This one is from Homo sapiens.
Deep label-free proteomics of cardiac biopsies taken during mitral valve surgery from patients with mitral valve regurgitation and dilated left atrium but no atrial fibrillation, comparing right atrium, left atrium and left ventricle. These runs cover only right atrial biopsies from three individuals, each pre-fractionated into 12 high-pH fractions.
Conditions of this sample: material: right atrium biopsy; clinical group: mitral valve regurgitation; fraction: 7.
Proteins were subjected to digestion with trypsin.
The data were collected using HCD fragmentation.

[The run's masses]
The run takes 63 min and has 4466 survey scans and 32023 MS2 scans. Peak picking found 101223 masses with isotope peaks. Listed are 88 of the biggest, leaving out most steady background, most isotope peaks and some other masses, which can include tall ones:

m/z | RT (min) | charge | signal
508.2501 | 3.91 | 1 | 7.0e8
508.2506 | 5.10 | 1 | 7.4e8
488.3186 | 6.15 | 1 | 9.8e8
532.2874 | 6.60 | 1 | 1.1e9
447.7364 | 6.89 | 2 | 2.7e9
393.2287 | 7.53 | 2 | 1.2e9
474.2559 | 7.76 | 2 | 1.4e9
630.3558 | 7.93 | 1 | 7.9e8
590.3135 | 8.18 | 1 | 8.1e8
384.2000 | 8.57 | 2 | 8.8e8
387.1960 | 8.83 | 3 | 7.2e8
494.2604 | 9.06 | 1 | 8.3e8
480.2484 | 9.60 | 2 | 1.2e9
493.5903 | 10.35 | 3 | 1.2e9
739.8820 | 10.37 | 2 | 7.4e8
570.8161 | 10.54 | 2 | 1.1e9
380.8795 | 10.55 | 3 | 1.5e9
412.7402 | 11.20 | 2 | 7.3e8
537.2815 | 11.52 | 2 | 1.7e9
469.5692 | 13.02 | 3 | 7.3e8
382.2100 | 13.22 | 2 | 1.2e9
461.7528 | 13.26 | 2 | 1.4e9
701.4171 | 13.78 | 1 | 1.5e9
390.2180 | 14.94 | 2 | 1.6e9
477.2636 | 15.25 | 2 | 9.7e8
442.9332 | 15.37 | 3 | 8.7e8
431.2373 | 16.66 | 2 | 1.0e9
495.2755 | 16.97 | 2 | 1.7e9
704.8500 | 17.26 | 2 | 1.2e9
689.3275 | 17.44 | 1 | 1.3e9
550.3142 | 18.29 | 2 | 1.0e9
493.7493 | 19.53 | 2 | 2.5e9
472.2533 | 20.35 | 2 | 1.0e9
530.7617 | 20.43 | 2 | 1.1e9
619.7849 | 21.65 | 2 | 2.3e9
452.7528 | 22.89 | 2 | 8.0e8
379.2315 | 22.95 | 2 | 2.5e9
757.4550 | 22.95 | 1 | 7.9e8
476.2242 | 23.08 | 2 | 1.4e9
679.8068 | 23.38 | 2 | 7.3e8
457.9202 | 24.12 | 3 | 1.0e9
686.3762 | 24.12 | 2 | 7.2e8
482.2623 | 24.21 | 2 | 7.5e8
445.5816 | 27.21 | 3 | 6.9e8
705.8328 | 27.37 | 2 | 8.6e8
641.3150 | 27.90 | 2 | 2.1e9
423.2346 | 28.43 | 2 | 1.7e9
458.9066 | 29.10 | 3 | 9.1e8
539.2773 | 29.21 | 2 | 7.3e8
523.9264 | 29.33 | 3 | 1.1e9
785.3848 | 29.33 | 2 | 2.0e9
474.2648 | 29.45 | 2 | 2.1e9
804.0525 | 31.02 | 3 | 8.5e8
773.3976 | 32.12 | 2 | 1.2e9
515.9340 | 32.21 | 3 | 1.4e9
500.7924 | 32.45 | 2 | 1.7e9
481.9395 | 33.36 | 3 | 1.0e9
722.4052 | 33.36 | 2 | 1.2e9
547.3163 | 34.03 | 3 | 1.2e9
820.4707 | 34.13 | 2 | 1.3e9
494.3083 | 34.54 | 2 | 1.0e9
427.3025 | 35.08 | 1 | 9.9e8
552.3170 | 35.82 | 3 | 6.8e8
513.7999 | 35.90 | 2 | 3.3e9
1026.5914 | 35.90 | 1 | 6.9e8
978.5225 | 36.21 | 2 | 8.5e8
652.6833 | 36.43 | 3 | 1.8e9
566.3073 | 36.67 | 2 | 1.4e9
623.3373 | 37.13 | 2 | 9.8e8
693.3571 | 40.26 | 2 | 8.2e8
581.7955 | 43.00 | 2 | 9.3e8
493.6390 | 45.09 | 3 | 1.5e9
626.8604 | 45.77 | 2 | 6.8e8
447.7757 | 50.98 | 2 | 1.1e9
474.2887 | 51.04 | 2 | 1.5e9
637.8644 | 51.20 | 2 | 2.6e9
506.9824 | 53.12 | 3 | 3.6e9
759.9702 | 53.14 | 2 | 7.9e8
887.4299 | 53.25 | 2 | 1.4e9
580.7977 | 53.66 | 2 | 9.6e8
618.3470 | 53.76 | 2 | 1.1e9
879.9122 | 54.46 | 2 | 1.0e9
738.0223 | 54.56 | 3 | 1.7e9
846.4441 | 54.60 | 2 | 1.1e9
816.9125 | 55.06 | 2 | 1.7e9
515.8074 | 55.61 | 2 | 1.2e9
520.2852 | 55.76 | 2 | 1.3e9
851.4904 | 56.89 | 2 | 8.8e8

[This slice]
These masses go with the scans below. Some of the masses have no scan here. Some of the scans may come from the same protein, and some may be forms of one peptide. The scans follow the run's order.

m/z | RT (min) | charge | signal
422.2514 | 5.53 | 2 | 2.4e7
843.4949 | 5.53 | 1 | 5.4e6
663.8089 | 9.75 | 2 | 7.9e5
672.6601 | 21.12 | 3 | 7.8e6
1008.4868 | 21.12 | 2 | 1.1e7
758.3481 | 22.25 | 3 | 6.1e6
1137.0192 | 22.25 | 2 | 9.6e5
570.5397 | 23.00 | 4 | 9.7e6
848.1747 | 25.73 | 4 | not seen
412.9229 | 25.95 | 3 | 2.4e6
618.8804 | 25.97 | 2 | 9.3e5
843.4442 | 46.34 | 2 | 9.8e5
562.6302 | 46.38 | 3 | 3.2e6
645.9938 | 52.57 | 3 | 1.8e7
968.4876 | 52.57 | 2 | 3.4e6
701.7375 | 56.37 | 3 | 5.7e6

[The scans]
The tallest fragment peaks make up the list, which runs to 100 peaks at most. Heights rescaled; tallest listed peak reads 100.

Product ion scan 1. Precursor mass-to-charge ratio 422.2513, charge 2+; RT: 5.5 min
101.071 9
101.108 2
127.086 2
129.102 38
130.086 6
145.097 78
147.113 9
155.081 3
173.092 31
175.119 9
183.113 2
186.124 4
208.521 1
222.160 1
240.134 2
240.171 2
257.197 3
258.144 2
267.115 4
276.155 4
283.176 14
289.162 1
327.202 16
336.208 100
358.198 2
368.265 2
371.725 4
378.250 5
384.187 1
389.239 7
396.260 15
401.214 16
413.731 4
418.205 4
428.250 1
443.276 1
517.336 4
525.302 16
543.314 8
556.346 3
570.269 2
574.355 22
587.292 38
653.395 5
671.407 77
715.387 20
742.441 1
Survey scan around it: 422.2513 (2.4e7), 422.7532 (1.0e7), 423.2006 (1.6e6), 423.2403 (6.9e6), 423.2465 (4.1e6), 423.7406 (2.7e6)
Fragment assignments:
- 147.11: y1+
- 276.16: y2+
- 389.24: y3+
- 517.34: y4+
- 574.36: y5+
- 671.41: y6+
- 336.21: y6++
- 742.44: y7+
- 371.73: y7++
- 173.09: b2+
- 129.10: y1-H2O+
- 130.09: y1-NH3+
- 258.14: y2-H2O+
- 556.35: y5-H2O+
- 653.40: y6-H2O+
- 327.20: y6-H2O++
- 155.08: b2-H2O+
- 145.10: a2+
- 186.12: int(GK)
- 283.18: int(PGK)
- 396.26: int(PGKI)
- 428.25: int(GKIE)
- 525.30: int(PGKIE)
- 101.11: immonium K
Candidates: {"TAPGKIEK": "99%"}

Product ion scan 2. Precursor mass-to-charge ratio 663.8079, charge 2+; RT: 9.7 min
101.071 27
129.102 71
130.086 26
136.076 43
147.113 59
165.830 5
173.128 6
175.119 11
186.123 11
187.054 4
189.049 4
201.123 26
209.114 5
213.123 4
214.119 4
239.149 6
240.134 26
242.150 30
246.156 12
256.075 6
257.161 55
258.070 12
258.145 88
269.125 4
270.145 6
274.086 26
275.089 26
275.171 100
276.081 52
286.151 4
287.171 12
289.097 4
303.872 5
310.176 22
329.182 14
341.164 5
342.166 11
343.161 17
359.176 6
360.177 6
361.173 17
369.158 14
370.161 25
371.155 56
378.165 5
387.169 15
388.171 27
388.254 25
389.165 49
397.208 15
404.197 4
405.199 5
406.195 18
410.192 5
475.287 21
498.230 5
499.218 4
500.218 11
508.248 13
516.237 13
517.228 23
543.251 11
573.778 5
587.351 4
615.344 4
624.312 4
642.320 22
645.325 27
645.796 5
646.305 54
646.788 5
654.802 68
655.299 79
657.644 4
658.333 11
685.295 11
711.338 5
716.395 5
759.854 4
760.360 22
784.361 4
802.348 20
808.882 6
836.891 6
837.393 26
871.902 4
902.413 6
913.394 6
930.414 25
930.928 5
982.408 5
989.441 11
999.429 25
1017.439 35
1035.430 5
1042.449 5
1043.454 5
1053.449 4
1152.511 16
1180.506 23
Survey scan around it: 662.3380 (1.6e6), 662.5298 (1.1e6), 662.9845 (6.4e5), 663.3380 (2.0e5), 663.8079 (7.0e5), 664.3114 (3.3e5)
Fragment assignments:
- 147.11: y1+
- 310.18: y2+
- 397.21: y3+
- 685.30: y5+
- 784.36: y6+
- 286.15: b2+
- 543.25: b4+
- 642.32: b5+
- 802.35: b6+
- 930.41: b7+
- 1017.44: b8+
- 1180.51: b9+
- 129.10: y1-H2O+
- 130.09: y1-NH3+
- 269.13: b2-NH3+
- 624.31: b5-H2O+
- 999.43: b8-H2O+
- 500.22: b8-H2O++
- 902.41: a7+
- 989.44: a8+
- 1152.51: a9+
- 654.80: prec-H2O++
- 655.30: prec-NH3++
- 101.07: immonium Q
- 136.08: immonium Y
Candidates: {"Q(+0.98)RQEVC(+57.02)QSYK": "70%", "QRQ(+0.98)EVC(+57.02)QSYK": "25%"}

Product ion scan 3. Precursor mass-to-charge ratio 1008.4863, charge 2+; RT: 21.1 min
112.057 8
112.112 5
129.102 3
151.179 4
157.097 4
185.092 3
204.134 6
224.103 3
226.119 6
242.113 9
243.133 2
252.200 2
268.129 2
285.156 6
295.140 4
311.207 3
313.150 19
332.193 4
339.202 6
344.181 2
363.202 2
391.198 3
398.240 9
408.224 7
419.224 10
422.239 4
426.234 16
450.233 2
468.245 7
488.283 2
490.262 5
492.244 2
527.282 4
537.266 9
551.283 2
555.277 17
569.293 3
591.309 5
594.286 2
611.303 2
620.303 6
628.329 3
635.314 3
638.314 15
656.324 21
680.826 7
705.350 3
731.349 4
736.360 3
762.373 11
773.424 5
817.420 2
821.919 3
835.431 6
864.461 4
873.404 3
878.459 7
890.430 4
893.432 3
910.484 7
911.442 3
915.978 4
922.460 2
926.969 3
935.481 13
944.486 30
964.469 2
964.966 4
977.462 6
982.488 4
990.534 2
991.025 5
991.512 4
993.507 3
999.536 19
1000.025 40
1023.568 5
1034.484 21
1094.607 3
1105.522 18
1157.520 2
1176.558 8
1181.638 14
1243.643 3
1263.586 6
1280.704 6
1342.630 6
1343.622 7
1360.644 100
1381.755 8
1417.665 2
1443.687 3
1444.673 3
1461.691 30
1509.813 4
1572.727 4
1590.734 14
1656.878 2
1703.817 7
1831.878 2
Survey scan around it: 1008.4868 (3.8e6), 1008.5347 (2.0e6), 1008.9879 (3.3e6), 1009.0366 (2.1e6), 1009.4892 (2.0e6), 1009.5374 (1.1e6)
Fragment assignments:
- 204.13: y2+
- 332.19: y3+
- 419.22: y4+
- 490.26: y5+
- 591.31: y6+
- 705.35: y7+
- 762.37: y8+
- 890.43: y9+
- 977.46: y10+
- 1034.48: y11+
- 1105.52: y12+
- 1176.56: y13+
- 1263.59: y14+
- 1360.64: y15+
- 680.83: y15++
- 1461.69: y16+
- 731.35: y16++
- 1590.73: y17+
- 1703.82: y18+
- 1831.88: y20+
- 964.97: y21++
- 185.09: b2+
- 242.11: b3+
- 313.15: b4+
- 426.23: b5+
- 555.28: b6+
- 656.32: b7+
- 911.44: b10+
- 982.49: b11+
- 129.10: y1-H2O+
- 873.40: y9-NH3+
- 1342.63: y15-H2O+
- 1343.62: y15-NH3+
- 1443.69: y16-H2O+
- 1444.67: y16-NH3+
- 1572.73: y17-H2O+
- 224.10: b3-H2O+
- 295.14: b4-H2O+
- 408.22: b5-H2O+
- 537.27: b6-H2O+
- 638.31: b7-H2O+
- 893.43: b10-H2O+
- 964.47: b11-H2O+
- 157.10: a2+
- 285.16: a4+
- 398.24: a5+
- 527.28: a6+
- 628.33: a7+
- 226.12: int(PGA)
- 243.13: int(LE)
- 339.20: int(PGAL)
- 344.18: int(LET)
- 468.25: int(PGALE)
- 569.29: int(PGALET)
Candidates: {"SPGALETPSAAGSQGNTASQGK": "99%"}
Looks chimeric with: KGSSFQTVSALHRENLNK/2 at m/z 1008.54, with y4+ 488.28, b6+ 635.31, b7+ 736.36, y6+ 773.42, b8+ 835.43, y7+ 910.48, b9+ 922.46, y8+ 1023.57, y9+ 1094.61, y10+ 1181.64, b12+ 1243.64, y11+ 1280.70, y12+ 1381.76, y13+ 1509.81, y14+ 1656.88

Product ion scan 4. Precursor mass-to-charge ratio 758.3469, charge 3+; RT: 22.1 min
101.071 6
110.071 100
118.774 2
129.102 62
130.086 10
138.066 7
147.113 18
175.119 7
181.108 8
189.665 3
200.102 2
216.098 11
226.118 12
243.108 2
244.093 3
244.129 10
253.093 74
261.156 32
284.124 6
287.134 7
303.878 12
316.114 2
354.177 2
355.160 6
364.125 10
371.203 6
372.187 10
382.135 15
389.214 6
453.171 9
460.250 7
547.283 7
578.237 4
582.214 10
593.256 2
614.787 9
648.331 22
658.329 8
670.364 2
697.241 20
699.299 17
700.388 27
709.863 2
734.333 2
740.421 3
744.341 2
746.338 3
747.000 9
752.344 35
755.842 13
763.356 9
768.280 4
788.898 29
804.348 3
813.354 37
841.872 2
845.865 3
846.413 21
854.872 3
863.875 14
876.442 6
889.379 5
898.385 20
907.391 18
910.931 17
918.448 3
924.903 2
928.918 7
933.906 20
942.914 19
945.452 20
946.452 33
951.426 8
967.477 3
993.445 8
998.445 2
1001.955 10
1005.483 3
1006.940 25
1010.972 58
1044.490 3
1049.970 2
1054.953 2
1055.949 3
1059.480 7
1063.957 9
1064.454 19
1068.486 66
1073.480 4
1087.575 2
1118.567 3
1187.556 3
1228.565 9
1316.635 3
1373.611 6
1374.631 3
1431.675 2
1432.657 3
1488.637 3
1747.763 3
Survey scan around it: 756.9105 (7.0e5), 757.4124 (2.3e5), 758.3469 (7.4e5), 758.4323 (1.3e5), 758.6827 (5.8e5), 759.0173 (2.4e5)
Fragment assignments:
- 147.11: y1+
- 261.16: y2+
- 389.21: y3+
- 460.25: y4+
- 547.28: y5+
- 648.33: y6+
- 763.36: y7+
- 876.44: y8+
- 1005.48: y9+
- 1118.57: y10+
- 709.86: y13++
- 788.90: y15++
- 846.41: y16++
- 910.93: y17++
- 946.45: y18++
- 1010.97: y19++
- 1068.49: y20++
- 253.09: b2+
- 382.14: b3+
- 453.17: b4+
- 582.21: b5+
- 697.24: b6+
- 768.28: b7+
- 578.24: b11++
- 699.30: b13++
- 755.84: b14++
- 813.35: b15++
- 863.88: b16++
- 907.39: b17++
- 942.91: b18++
- 1006.94: b19++
- 1063.96: b20++
- 129.10: y1-H2O+
- 130.09: y1-NH3+
- 244.13: y2-NH3+
- 371.20: y3-H2O+
- 372.19: y3-NH3+
- 1059.48: y20-H2O++
- 364.13: b3-H2O+
- 804.35: b15-H2O++
- 854.87: b16-H2O++
- 898.39: b17-H2O++
- 933.91: b18-H2O++
- 1054.95: b20-H2O++
- 752.34: prec-H2O+++
- 200.10: int(AQ)
- 243.11: int(QN)
- 287.13: int(SAQ)
- 316.11: int(DEA)
- 101.07: immonium Q
- 110.07: immonium H
- 1064.45: b20++ 13C
Candidates: {"HDEAEDASSGRLEIDTSAQNK": "99%"}

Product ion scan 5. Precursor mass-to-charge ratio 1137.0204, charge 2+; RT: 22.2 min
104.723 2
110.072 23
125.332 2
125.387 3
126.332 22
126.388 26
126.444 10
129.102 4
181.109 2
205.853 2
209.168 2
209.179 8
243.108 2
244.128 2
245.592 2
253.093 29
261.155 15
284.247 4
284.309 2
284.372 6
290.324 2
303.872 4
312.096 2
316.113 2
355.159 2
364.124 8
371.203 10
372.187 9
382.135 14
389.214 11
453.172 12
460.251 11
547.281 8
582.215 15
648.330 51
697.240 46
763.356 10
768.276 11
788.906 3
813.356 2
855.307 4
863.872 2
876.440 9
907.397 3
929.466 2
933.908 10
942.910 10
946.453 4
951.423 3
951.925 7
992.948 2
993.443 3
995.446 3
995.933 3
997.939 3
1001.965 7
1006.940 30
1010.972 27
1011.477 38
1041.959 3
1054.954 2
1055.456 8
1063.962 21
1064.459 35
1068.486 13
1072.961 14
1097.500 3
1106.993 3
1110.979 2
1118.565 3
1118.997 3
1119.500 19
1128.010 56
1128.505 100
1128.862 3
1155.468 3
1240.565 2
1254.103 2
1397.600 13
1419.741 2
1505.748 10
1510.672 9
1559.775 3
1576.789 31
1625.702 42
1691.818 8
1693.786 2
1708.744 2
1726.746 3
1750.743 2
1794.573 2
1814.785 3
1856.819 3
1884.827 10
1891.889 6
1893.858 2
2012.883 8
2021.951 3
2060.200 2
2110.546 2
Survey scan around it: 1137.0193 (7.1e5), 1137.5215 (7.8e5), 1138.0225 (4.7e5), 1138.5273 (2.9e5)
The same neutral mass as scan 4, at another charge and at about the same time. The peaks in common include scan 4's y6+, y7+, y8+, y10+, y15++, y18++, y19++ and y20++.
Fragment assignments:
- 261.16: y2+
- 389.21: y3+
- 460.25: y4+
- 547.28: y5+
- 648.33: y6+
- 763.36: y7+
- 876.44: y8+
- 1118.57: y10+
- 1505.75: y14+
- 1576.79: y15+
- 788.91: y15++
- 1691.82: y16+
- 1891.89: y18+
- 946.45: y18++
- 1010.97: y19++
- 1068.49: y20++
- 253.09: b2+
- 382.14: b3+
- 453.17: b4+
- 582.22: b5+
- 697.24: b6+
- 768.28: b7+
- 855.31: b8+
- 1155.47: b11+
- 1397.60: b13+
- 1510.67: b14+
- 1625.70: b15+
- 813.36: b15++
- 1726.75: b16+
- 863.87: b16++
- 907.40: b17++
- 1884.83: b18+
- 942.91: b18++
- 2012.88: b19+
- 1006.94: b19++
- 1063.96: b20++
- 129.10: y1-H2O+
- 244.13: y2-NH3+
- 371.20: y3-H2O+
- 372.19: y3-NH3+
- 1559.78: y15-NH3+
- 1001.97: y19-H2O++
- 364.12: b3-H2O+
- 1708.74: b16-H2O+
- 933.91: b18-H2O++
- 997.94: b19-H2O++
- 1054.95: b20-H2O++
- 1055.46: b20-NH3++
- 1856.82: a18+
- 1128.01: prec-H2O++
- 1128.51: prec-NH3++
- 243.11: int(QN)
- 316.11: int(DEA)
- 110.07: immonium H
- 1011.48: y19++ 13C
- 1064.46: b20++ 13C
Candidates: {"HDEAEDASSGRLEIDTSAQNK": "99%"}

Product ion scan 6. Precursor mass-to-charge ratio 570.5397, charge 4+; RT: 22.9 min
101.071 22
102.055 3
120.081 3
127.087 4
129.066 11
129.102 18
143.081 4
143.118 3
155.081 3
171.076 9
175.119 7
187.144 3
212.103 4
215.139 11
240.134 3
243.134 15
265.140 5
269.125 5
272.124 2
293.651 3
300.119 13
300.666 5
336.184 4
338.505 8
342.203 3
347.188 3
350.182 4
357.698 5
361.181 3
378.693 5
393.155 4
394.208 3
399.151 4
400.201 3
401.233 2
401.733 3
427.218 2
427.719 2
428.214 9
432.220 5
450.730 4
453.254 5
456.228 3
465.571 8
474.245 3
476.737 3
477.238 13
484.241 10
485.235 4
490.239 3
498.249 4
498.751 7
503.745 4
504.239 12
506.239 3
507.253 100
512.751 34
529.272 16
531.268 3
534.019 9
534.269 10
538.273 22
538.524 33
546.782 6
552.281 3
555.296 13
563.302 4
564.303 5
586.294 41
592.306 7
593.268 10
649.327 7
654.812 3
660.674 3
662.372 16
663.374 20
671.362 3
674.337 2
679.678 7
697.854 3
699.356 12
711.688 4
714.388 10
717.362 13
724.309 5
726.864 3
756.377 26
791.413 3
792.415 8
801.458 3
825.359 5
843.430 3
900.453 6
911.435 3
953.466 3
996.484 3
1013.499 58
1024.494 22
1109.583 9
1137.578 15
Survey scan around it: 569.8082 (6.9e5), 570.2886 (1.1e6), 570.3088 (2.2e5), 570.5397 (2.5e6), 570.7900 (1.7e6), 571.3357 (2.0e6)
Fragment assignments:
- 175.12: y1+
- 361.18: y3+
- 529.27: y5+
- 265.14: y5++
- 586.29: y6+
- 293.65: y6++
- 714.39: y7+
- 357.70: y7++
- 563.30: y12++
- 538.52: y22++++
- 129.07: b2+
- 427.72: b9++
- 456.23: b10++
- 101.07: a2+
- 102.06: immonium E
- 120.08: immonium F
Candidates: {"GAPGNRGFPGQDGLAGP(+15.99)KGAPGER": "20%", "GAPGNRGFP(+15.99)GQDGLAGPKGAPGER": "10%", "GAP(+15.99)GNRGFPGQDGLAGPKGAPGER": "5%", "something unlisted": "65%"}

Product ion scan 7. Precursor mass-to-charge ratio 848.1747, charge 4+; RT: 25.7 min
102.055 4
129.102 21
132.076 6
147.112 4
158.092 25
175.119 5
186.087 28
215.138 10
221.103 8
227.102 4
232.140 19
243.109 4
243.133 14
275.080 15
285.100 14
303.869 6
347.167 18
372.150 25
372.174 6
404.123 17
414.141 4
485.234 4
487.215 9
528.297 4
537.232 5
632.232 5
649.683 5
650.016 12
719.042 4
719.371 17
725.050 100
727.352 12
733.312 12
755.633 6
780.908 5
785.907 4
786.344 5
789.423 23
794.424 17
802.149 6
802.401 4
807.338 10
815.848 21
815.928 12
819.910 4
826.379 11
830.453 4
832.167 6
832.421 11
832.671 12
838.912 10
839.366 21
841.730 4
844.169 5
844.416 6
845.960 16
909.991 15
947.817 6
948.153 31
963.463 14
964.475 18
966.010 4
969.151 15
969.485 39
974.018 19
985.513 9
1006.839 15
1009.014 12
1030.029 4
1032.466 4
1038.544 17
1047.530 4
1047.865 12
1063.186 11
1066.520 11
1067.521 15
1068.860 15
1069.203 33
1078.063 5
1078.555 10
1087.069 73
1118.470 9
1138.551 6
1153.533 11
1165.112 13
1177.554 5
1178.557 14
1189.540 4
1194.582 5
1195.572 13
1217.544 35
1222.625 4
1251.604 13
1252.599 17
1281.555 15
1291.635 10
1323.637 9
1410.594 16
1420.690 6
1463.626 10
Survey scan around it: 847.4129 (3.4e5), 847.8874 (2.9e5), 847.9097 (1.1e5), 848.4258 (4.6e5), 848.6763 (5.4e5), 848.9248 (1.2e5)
Fragment assignments:
- 175.12: y1+
- 789.42: y6+
- 845.96: y14++
- 909.99: y15++
- 974.02: y17++
- 649.68: y17+++
- 1038.54: y18++
- 1087.07: y19++
- 725.05: y19+++
- 1165.11: y21++
- 1222.63: y22++
- 969.15: y26+++
- 1006.84: y27+++
- 1068.86: y29+++
- 186.09: b2+
- 243.11: b3+
- 372.15: b4+
- 485.23: b5+
- 1118.47: b11+
- 1217.54: b12+
- 786.34: b16++
- 780.91: y13-NH3++
- 1030.03: y18-NH3++
- 1078.06: y19-H2O++
- 1078.56: y19-NH3++
- 158.09: a2+
- 1189.54: a12+
- 832.17: prec-CH4SO++++
- 102.06: immonium E
- 650.02: y17+++ 13C
- 832.42: prec-CH4SO++++ 13C
- 832.67: prec-CH4SO++++ 13C2
- 969.49: y26+++ 13C
- 1069.20: y29+++ 13C
Candidates: {"NAGEIGEM(+15.99)KDGVPEGAQLQGPVHRNPTYRPR": "90%"}

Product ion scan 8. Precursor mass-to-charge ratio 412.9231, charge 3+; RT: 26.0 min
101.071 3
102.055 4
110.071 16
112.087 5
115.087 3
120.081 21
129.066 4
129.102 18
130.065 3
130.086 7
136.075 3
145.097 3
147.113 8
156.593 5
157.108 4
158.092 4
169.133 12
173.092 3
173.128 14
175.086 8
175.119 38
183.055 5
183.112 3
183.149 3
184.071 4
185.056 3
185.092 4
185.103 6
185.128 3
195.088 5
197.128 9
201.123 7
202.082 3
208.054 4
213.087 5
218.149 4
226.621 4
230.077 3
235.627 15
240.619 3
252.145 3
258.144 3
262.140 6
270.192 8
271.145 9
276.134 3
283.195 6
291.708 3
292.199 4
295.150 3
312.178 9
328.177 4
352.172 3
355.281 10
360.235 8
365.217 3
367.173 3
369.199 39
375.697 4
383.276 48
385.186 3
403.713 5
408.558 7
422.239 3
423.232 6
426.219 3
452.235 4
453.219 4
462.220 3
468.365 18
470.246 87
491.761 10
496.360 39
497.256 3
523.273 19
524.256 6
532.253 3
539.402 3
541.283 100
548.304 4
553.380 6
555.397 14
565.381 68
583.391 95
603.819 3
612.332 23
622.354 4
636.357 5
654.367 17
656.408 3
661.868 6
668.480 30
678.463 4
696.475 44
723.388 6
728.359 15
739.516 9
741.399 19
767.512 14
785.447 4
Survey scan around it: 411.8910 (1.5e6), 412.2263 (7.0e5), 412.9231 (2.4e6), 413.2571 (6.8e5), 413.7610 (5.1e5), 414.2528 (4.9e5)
Fragment assignments:
- 175.12: y1+
- 312.18: y2+
- 156.59: y2++
- 369.20: y3+
- 185.10: y3++
- 470.25: y4+
- 235.63: y4++
- 541.28: y5+
- 271.15: y5++
- 654.37: y6+
- 741.40: y7+
- 270.19: b2+
- 383.28: b3+
- 496.36: b4+
- 583.39: b5+
- 292.20: b5++
- 696.48: b6+
- 767.51: b7+
- 157.11: y1-H2O+
- 158.09: y1-NH3+
- 295.15: y2-NH3+
- 352.17: y3-NH3+
- 452.24: y4-H2O+
- 453.22: y4-NH3+
- 226.62: y4-H2O++
- 523.27: y5-H2O+
- 524.26: y5-NH3+
- 262.14: y5-H2O++
- 636.36: y6-H2O+
- 723.39: y7-H2O+
- 565.38: b5-H2O+
- 283.20: b5-H2O++
- 678.46: b6-H2O+
- 355.28: a3+
- 468.37: a4+
- 555.40: a5+
- 668.48: a6+
- 739.52: a7+
- 145.10: int(AT-CO)
- 173.09: int(AT)
- 173.13: int(IS-CO)
- 183.11: int(IS-H2O)
- 185.13: int(LA)
- 195.09: int(GH)
- 201.12: int(IS)
- 367.17: int(ATGH)
- 110.07: immonium H
- 112.09: immonium R-NH3
Candidates: {"RILISLATGHR": "99%"}

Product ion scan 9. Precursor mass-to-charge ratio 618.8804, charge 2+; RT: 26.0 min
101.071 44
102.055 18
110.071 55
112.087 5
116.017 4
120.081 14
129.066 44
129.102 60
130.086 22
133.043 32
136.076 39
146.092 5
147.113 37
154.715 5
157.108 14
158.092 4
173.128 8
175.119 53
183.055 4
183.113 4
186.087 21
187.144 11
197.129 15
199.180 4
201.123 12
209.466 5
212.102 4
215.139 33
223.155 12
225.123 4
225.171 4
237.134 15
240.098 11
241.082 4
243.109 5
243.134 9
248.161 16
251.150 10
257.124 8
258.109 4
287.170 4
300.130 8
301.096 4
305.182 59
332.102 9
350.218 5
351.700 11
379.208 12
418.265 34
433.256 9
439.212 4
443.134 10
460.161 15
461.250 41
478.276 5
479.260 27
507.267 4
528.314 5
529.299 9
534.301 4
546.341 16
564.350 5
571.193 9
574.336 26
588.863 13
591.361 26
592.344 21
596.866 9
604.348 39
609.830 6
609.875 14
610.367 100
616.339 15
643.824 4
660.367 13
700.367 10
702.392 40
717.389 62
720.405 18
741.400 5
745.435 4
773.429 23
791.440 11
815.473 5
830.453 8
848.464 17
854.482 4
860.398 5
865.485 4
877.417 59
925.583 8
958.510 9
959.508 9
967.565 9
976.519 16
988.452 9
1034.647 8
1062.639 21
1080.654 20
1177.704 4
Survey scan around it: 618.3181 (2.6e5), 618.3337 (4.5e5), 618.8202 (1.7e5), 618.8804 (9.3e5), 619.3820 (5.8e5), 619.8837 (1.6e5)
Fragment assignments:
- 175.12: y1+
- 741.40: y7+
- 854.48: y8+
- 967.57: y9+
- 1080.65: y10+
- 925.58: b9+
- 1062.64: b10+
- 157.11: y1-H2O+
- 158.09: y1-NH3+
- 1034.65: a10+
- 609.88: prec-H2O++
- 610.37: prec-NH3++
- 110.07: immonium H
- 112.09: immonium R-NH3
Candidates: {"RILISLATGHR": "98%"}
Looks chimeric with: EIVHIQAGQC(+57.02)GNQIGTK/3 at m/z 618.32, with y1+ 147.11, b2+ 243.13, y2+ 248.16, y3+ 305.18, y4+ 418.27, b4+ 479.26, b5+ 592.34, y6+ 660.37, y7+ 717.39, b6+ 720.41, b7+ 791.44, b8+ 848.46, y8+ 877.42, b9+ 976.52

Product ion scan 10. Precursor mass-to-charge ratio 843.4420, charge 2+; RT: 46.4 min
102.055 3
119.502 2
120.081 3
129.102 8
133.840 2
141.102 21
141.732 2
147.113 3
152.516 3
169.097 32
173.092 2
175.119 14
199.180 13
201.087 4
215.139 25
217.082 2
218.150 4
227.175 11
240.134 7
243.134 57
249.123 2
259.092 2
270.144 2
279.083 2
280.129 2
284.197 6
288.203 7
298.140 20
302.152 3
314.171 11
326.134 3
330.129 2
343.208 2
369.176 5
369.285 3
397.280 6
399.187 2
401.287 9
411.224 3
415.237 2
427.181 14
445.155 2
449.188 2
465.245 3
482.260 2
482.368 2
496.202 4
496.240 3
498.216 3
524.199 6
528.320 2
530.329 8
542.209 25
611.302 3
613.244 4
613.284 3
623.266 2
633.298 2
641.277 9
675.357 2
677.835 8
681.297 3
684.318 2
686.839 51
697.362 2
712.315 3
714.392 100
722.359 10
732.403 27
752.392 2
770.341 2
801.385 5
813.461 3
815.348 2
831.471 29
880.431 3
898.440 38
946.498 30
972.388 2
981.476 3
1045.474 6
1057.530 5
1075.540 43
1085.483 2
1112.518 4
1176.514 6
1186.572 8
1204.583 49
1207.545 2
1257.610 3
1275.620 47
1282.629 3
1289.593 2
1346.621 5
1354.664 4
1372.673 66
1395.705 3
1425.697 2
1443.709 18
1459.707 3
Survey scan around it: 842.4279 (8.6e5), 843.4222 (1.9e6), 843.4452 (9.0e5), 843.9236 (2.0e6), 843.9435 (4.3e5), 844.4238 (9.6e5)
Fragment assignments:
- 147.11: y1+
- 218.15: y2+
- 496.24: y4+
- 633.30: y5+
- 801.39: y7+
- 898.44: y8+
- 1045.47: y9+
- 1176.51: y10+
- 1289.59: y11+
- 1346.62: y12+
- 1459.71: y13+
- 227.18: b2+
- 397.28: b4+
- 129.10: y1-H2O+
- 880.43: y8-H2O+
- 981.48: y9-CH4SO+
- 1112.52: y10-CH4SO+
- 1282.63: y12-CH4SO+
- 1395.71: y13-CH4SO+
- 199.18: a2+
- 369.29: a4+
Candidates: {"LILGLMM(+15.99)PPAHYDAK": "90%"}

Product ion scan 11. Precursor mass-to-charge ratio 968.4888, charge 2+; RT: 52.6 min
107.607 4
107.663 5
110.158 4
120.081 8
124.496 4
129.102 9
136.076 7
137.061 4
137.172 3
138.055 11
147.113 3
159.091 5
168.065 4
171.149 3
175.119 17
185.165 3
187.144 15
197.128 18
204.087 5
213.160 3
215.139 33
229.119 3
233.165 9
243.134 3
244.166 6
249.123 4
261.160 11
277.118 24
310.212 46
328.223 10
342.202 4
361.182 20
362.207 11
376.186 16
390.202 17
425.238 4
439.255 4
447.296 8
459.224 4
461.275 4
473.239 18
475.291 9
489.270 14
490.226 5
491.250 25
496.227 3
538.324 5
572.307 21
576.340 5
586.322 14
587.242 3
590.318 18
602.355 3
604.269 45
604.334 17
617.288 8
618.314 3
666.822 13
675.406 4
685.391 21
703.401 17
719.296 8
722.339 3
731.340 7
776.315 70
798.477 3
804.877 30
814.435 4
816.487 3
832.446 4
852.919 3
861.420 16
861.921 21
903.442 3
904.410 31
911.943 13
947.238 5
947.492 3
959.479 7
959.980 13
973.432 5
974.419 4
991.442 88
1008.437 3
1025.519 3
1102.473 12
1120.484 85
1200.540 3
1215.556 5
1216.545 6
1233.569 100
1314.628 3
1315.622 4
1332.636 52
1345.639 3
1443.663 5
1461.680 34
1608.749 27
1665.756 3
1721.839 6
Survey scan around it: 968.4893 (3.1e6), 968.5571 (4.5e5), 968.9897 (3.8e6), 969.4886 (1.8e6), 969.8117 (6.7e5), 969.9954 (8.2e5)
Fragment assignments:
- 175.12: y1+
- 361.18: y3+
- 490.23: y4+
- 604.27: y5+
- 719.30: y6+
- 776.32: y7+
- 904.41: y8+
- 991.44: y9+
- 496.23: y9++
- 1120.48: y10+
- 1233.57: y11+
- 617.29: y11++
- 1332.64: y12+
- 666.82: y12++
- 1461.68: y13+
- 731.34: y13++
- 1608.75: y14+
- 804.88: y14++
- 1721.84: y15+
- 861.42: y15++
- 911.94: y16++
- 215.14: b2+
- 328.22: b3+
- 475.29: b4+
- 604.33: b5+
- 703.40: b6+
- 816.49: b7+
- 587.24: y5-NH3+
- 973.43: y9-H2O+
- 974.42: y9-NH3+
- 1102.47: y10-H2O+
- 1215.56: y11-H2O+
- 1216.55: y11-NH3+
- 1314.63: y12-H2O+
- 1315.62: y12-NH3+
- 1443.66: y13-H2O+
- 722.34: y13-H2O++
- 197.13: b2-H2O+
- 310.21: b3-H2O+
- 586.32: b5-H2O+
- 685.39: b6-H2O+
- 798.48: b7-H2O+
- 187.14: a2+
- 447.30: a4+
- 576.34: a5+
- 675.41: a6+
- 959.48: prec-H2O++
- 959.98: prec-NH3++
- 185.17: int(VL-CO)
- 213.16: int(VL)
- 229.12: int(EV)
- 233.17: int(IF-CO)
- 243.13: int(LE)
- 249.12: int(FE-CO)
- 261.16: int(IF)
- 277.12: int(FE)
- 342.20: int(EVL)
- 362.21: int(TIF)
- 376.19: int(FEV)
- 390.20: int(IFE)
- 489.27: int(IFEV)
- 491.25: int(TIFE)
- 120.08: immonium F
- 861.92: y15++ 13C
Candidates: {"ITIFEVLESKGDNEGER": "99%"}

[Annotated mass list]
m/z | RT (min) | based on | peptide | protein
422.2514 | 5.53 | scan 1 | TAPGKIEK | PALM2AKAP2
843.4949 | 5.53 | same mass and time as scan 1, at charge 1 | TAPGKIEK | PALM2AKAP2
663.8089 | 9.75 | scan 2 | Q(+0.98)RQEVC(+57.02)QSYK (site uncertain) | ANXA6
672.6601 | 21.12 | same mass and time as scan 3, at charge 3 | SPGALETPSAAGSQGNTASQGK | PALM2AKAP2
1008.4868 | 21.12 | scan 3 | SPGALETPSAAGSQGNTASQGK | PALM2AKAP2
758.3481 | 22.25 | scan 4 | HDEAEDASSGRLEIDTSAQNK | BMP10
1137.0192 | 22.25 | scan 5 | HDEAEDASSGRLEIDTSAQNK | BMP10
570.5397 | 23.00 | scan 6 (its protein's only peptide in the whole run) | GAPGNRGFPGQDGLAGP(+15.99)KGAPGER (only a guess) | COL2A1, if the peptide is right (rests on one peptide)
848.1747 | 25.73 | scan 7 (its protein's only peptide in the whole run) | NAGEIGEM(+15.99)KDGVPEGAQLQGPVHRNPTYRPR | YBX3 (rests on one peptide)
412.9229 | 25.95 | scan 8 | RILISLATGHR | ANXA6
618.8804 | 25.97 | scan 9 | RILISLATGHR | ANXA6
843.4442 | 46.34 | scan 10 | LILGLMM(+15.99)PPAHYDAK | ANXA6
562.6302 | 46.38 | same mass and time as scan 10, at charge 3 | LILGLMM(+15.99)PPAHYDAK | ANXA6
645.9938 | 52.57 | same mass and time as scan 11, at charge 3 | ITIFEVLESKGDNEGER | BMP10
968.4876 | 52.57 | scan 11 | ITIFEVLESKGDNEGER | BMP10
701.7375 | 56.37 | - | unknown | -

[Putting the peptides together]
- Scans 1 and 3: 2 peptides of PALM2-AKAP2 fusion protein (PALM2AKAP2, Q9Y2D5). These scans cover residues 624-645 and 996-1003 of its 1103 residues.
- Scans 2, 8, 9 and 10: 3 peptides of Annexin A6 (ANXA6, P08133). These scans cover residues 54-63, 428-442 and 499-509 of its 673 residues.
- Scans 4, 5 and 11: 2 peptides of Bone morphogenetic protein 10 (BMP10, O95393). These scans cover residues 165-181 and 228-248 of its 424 residues.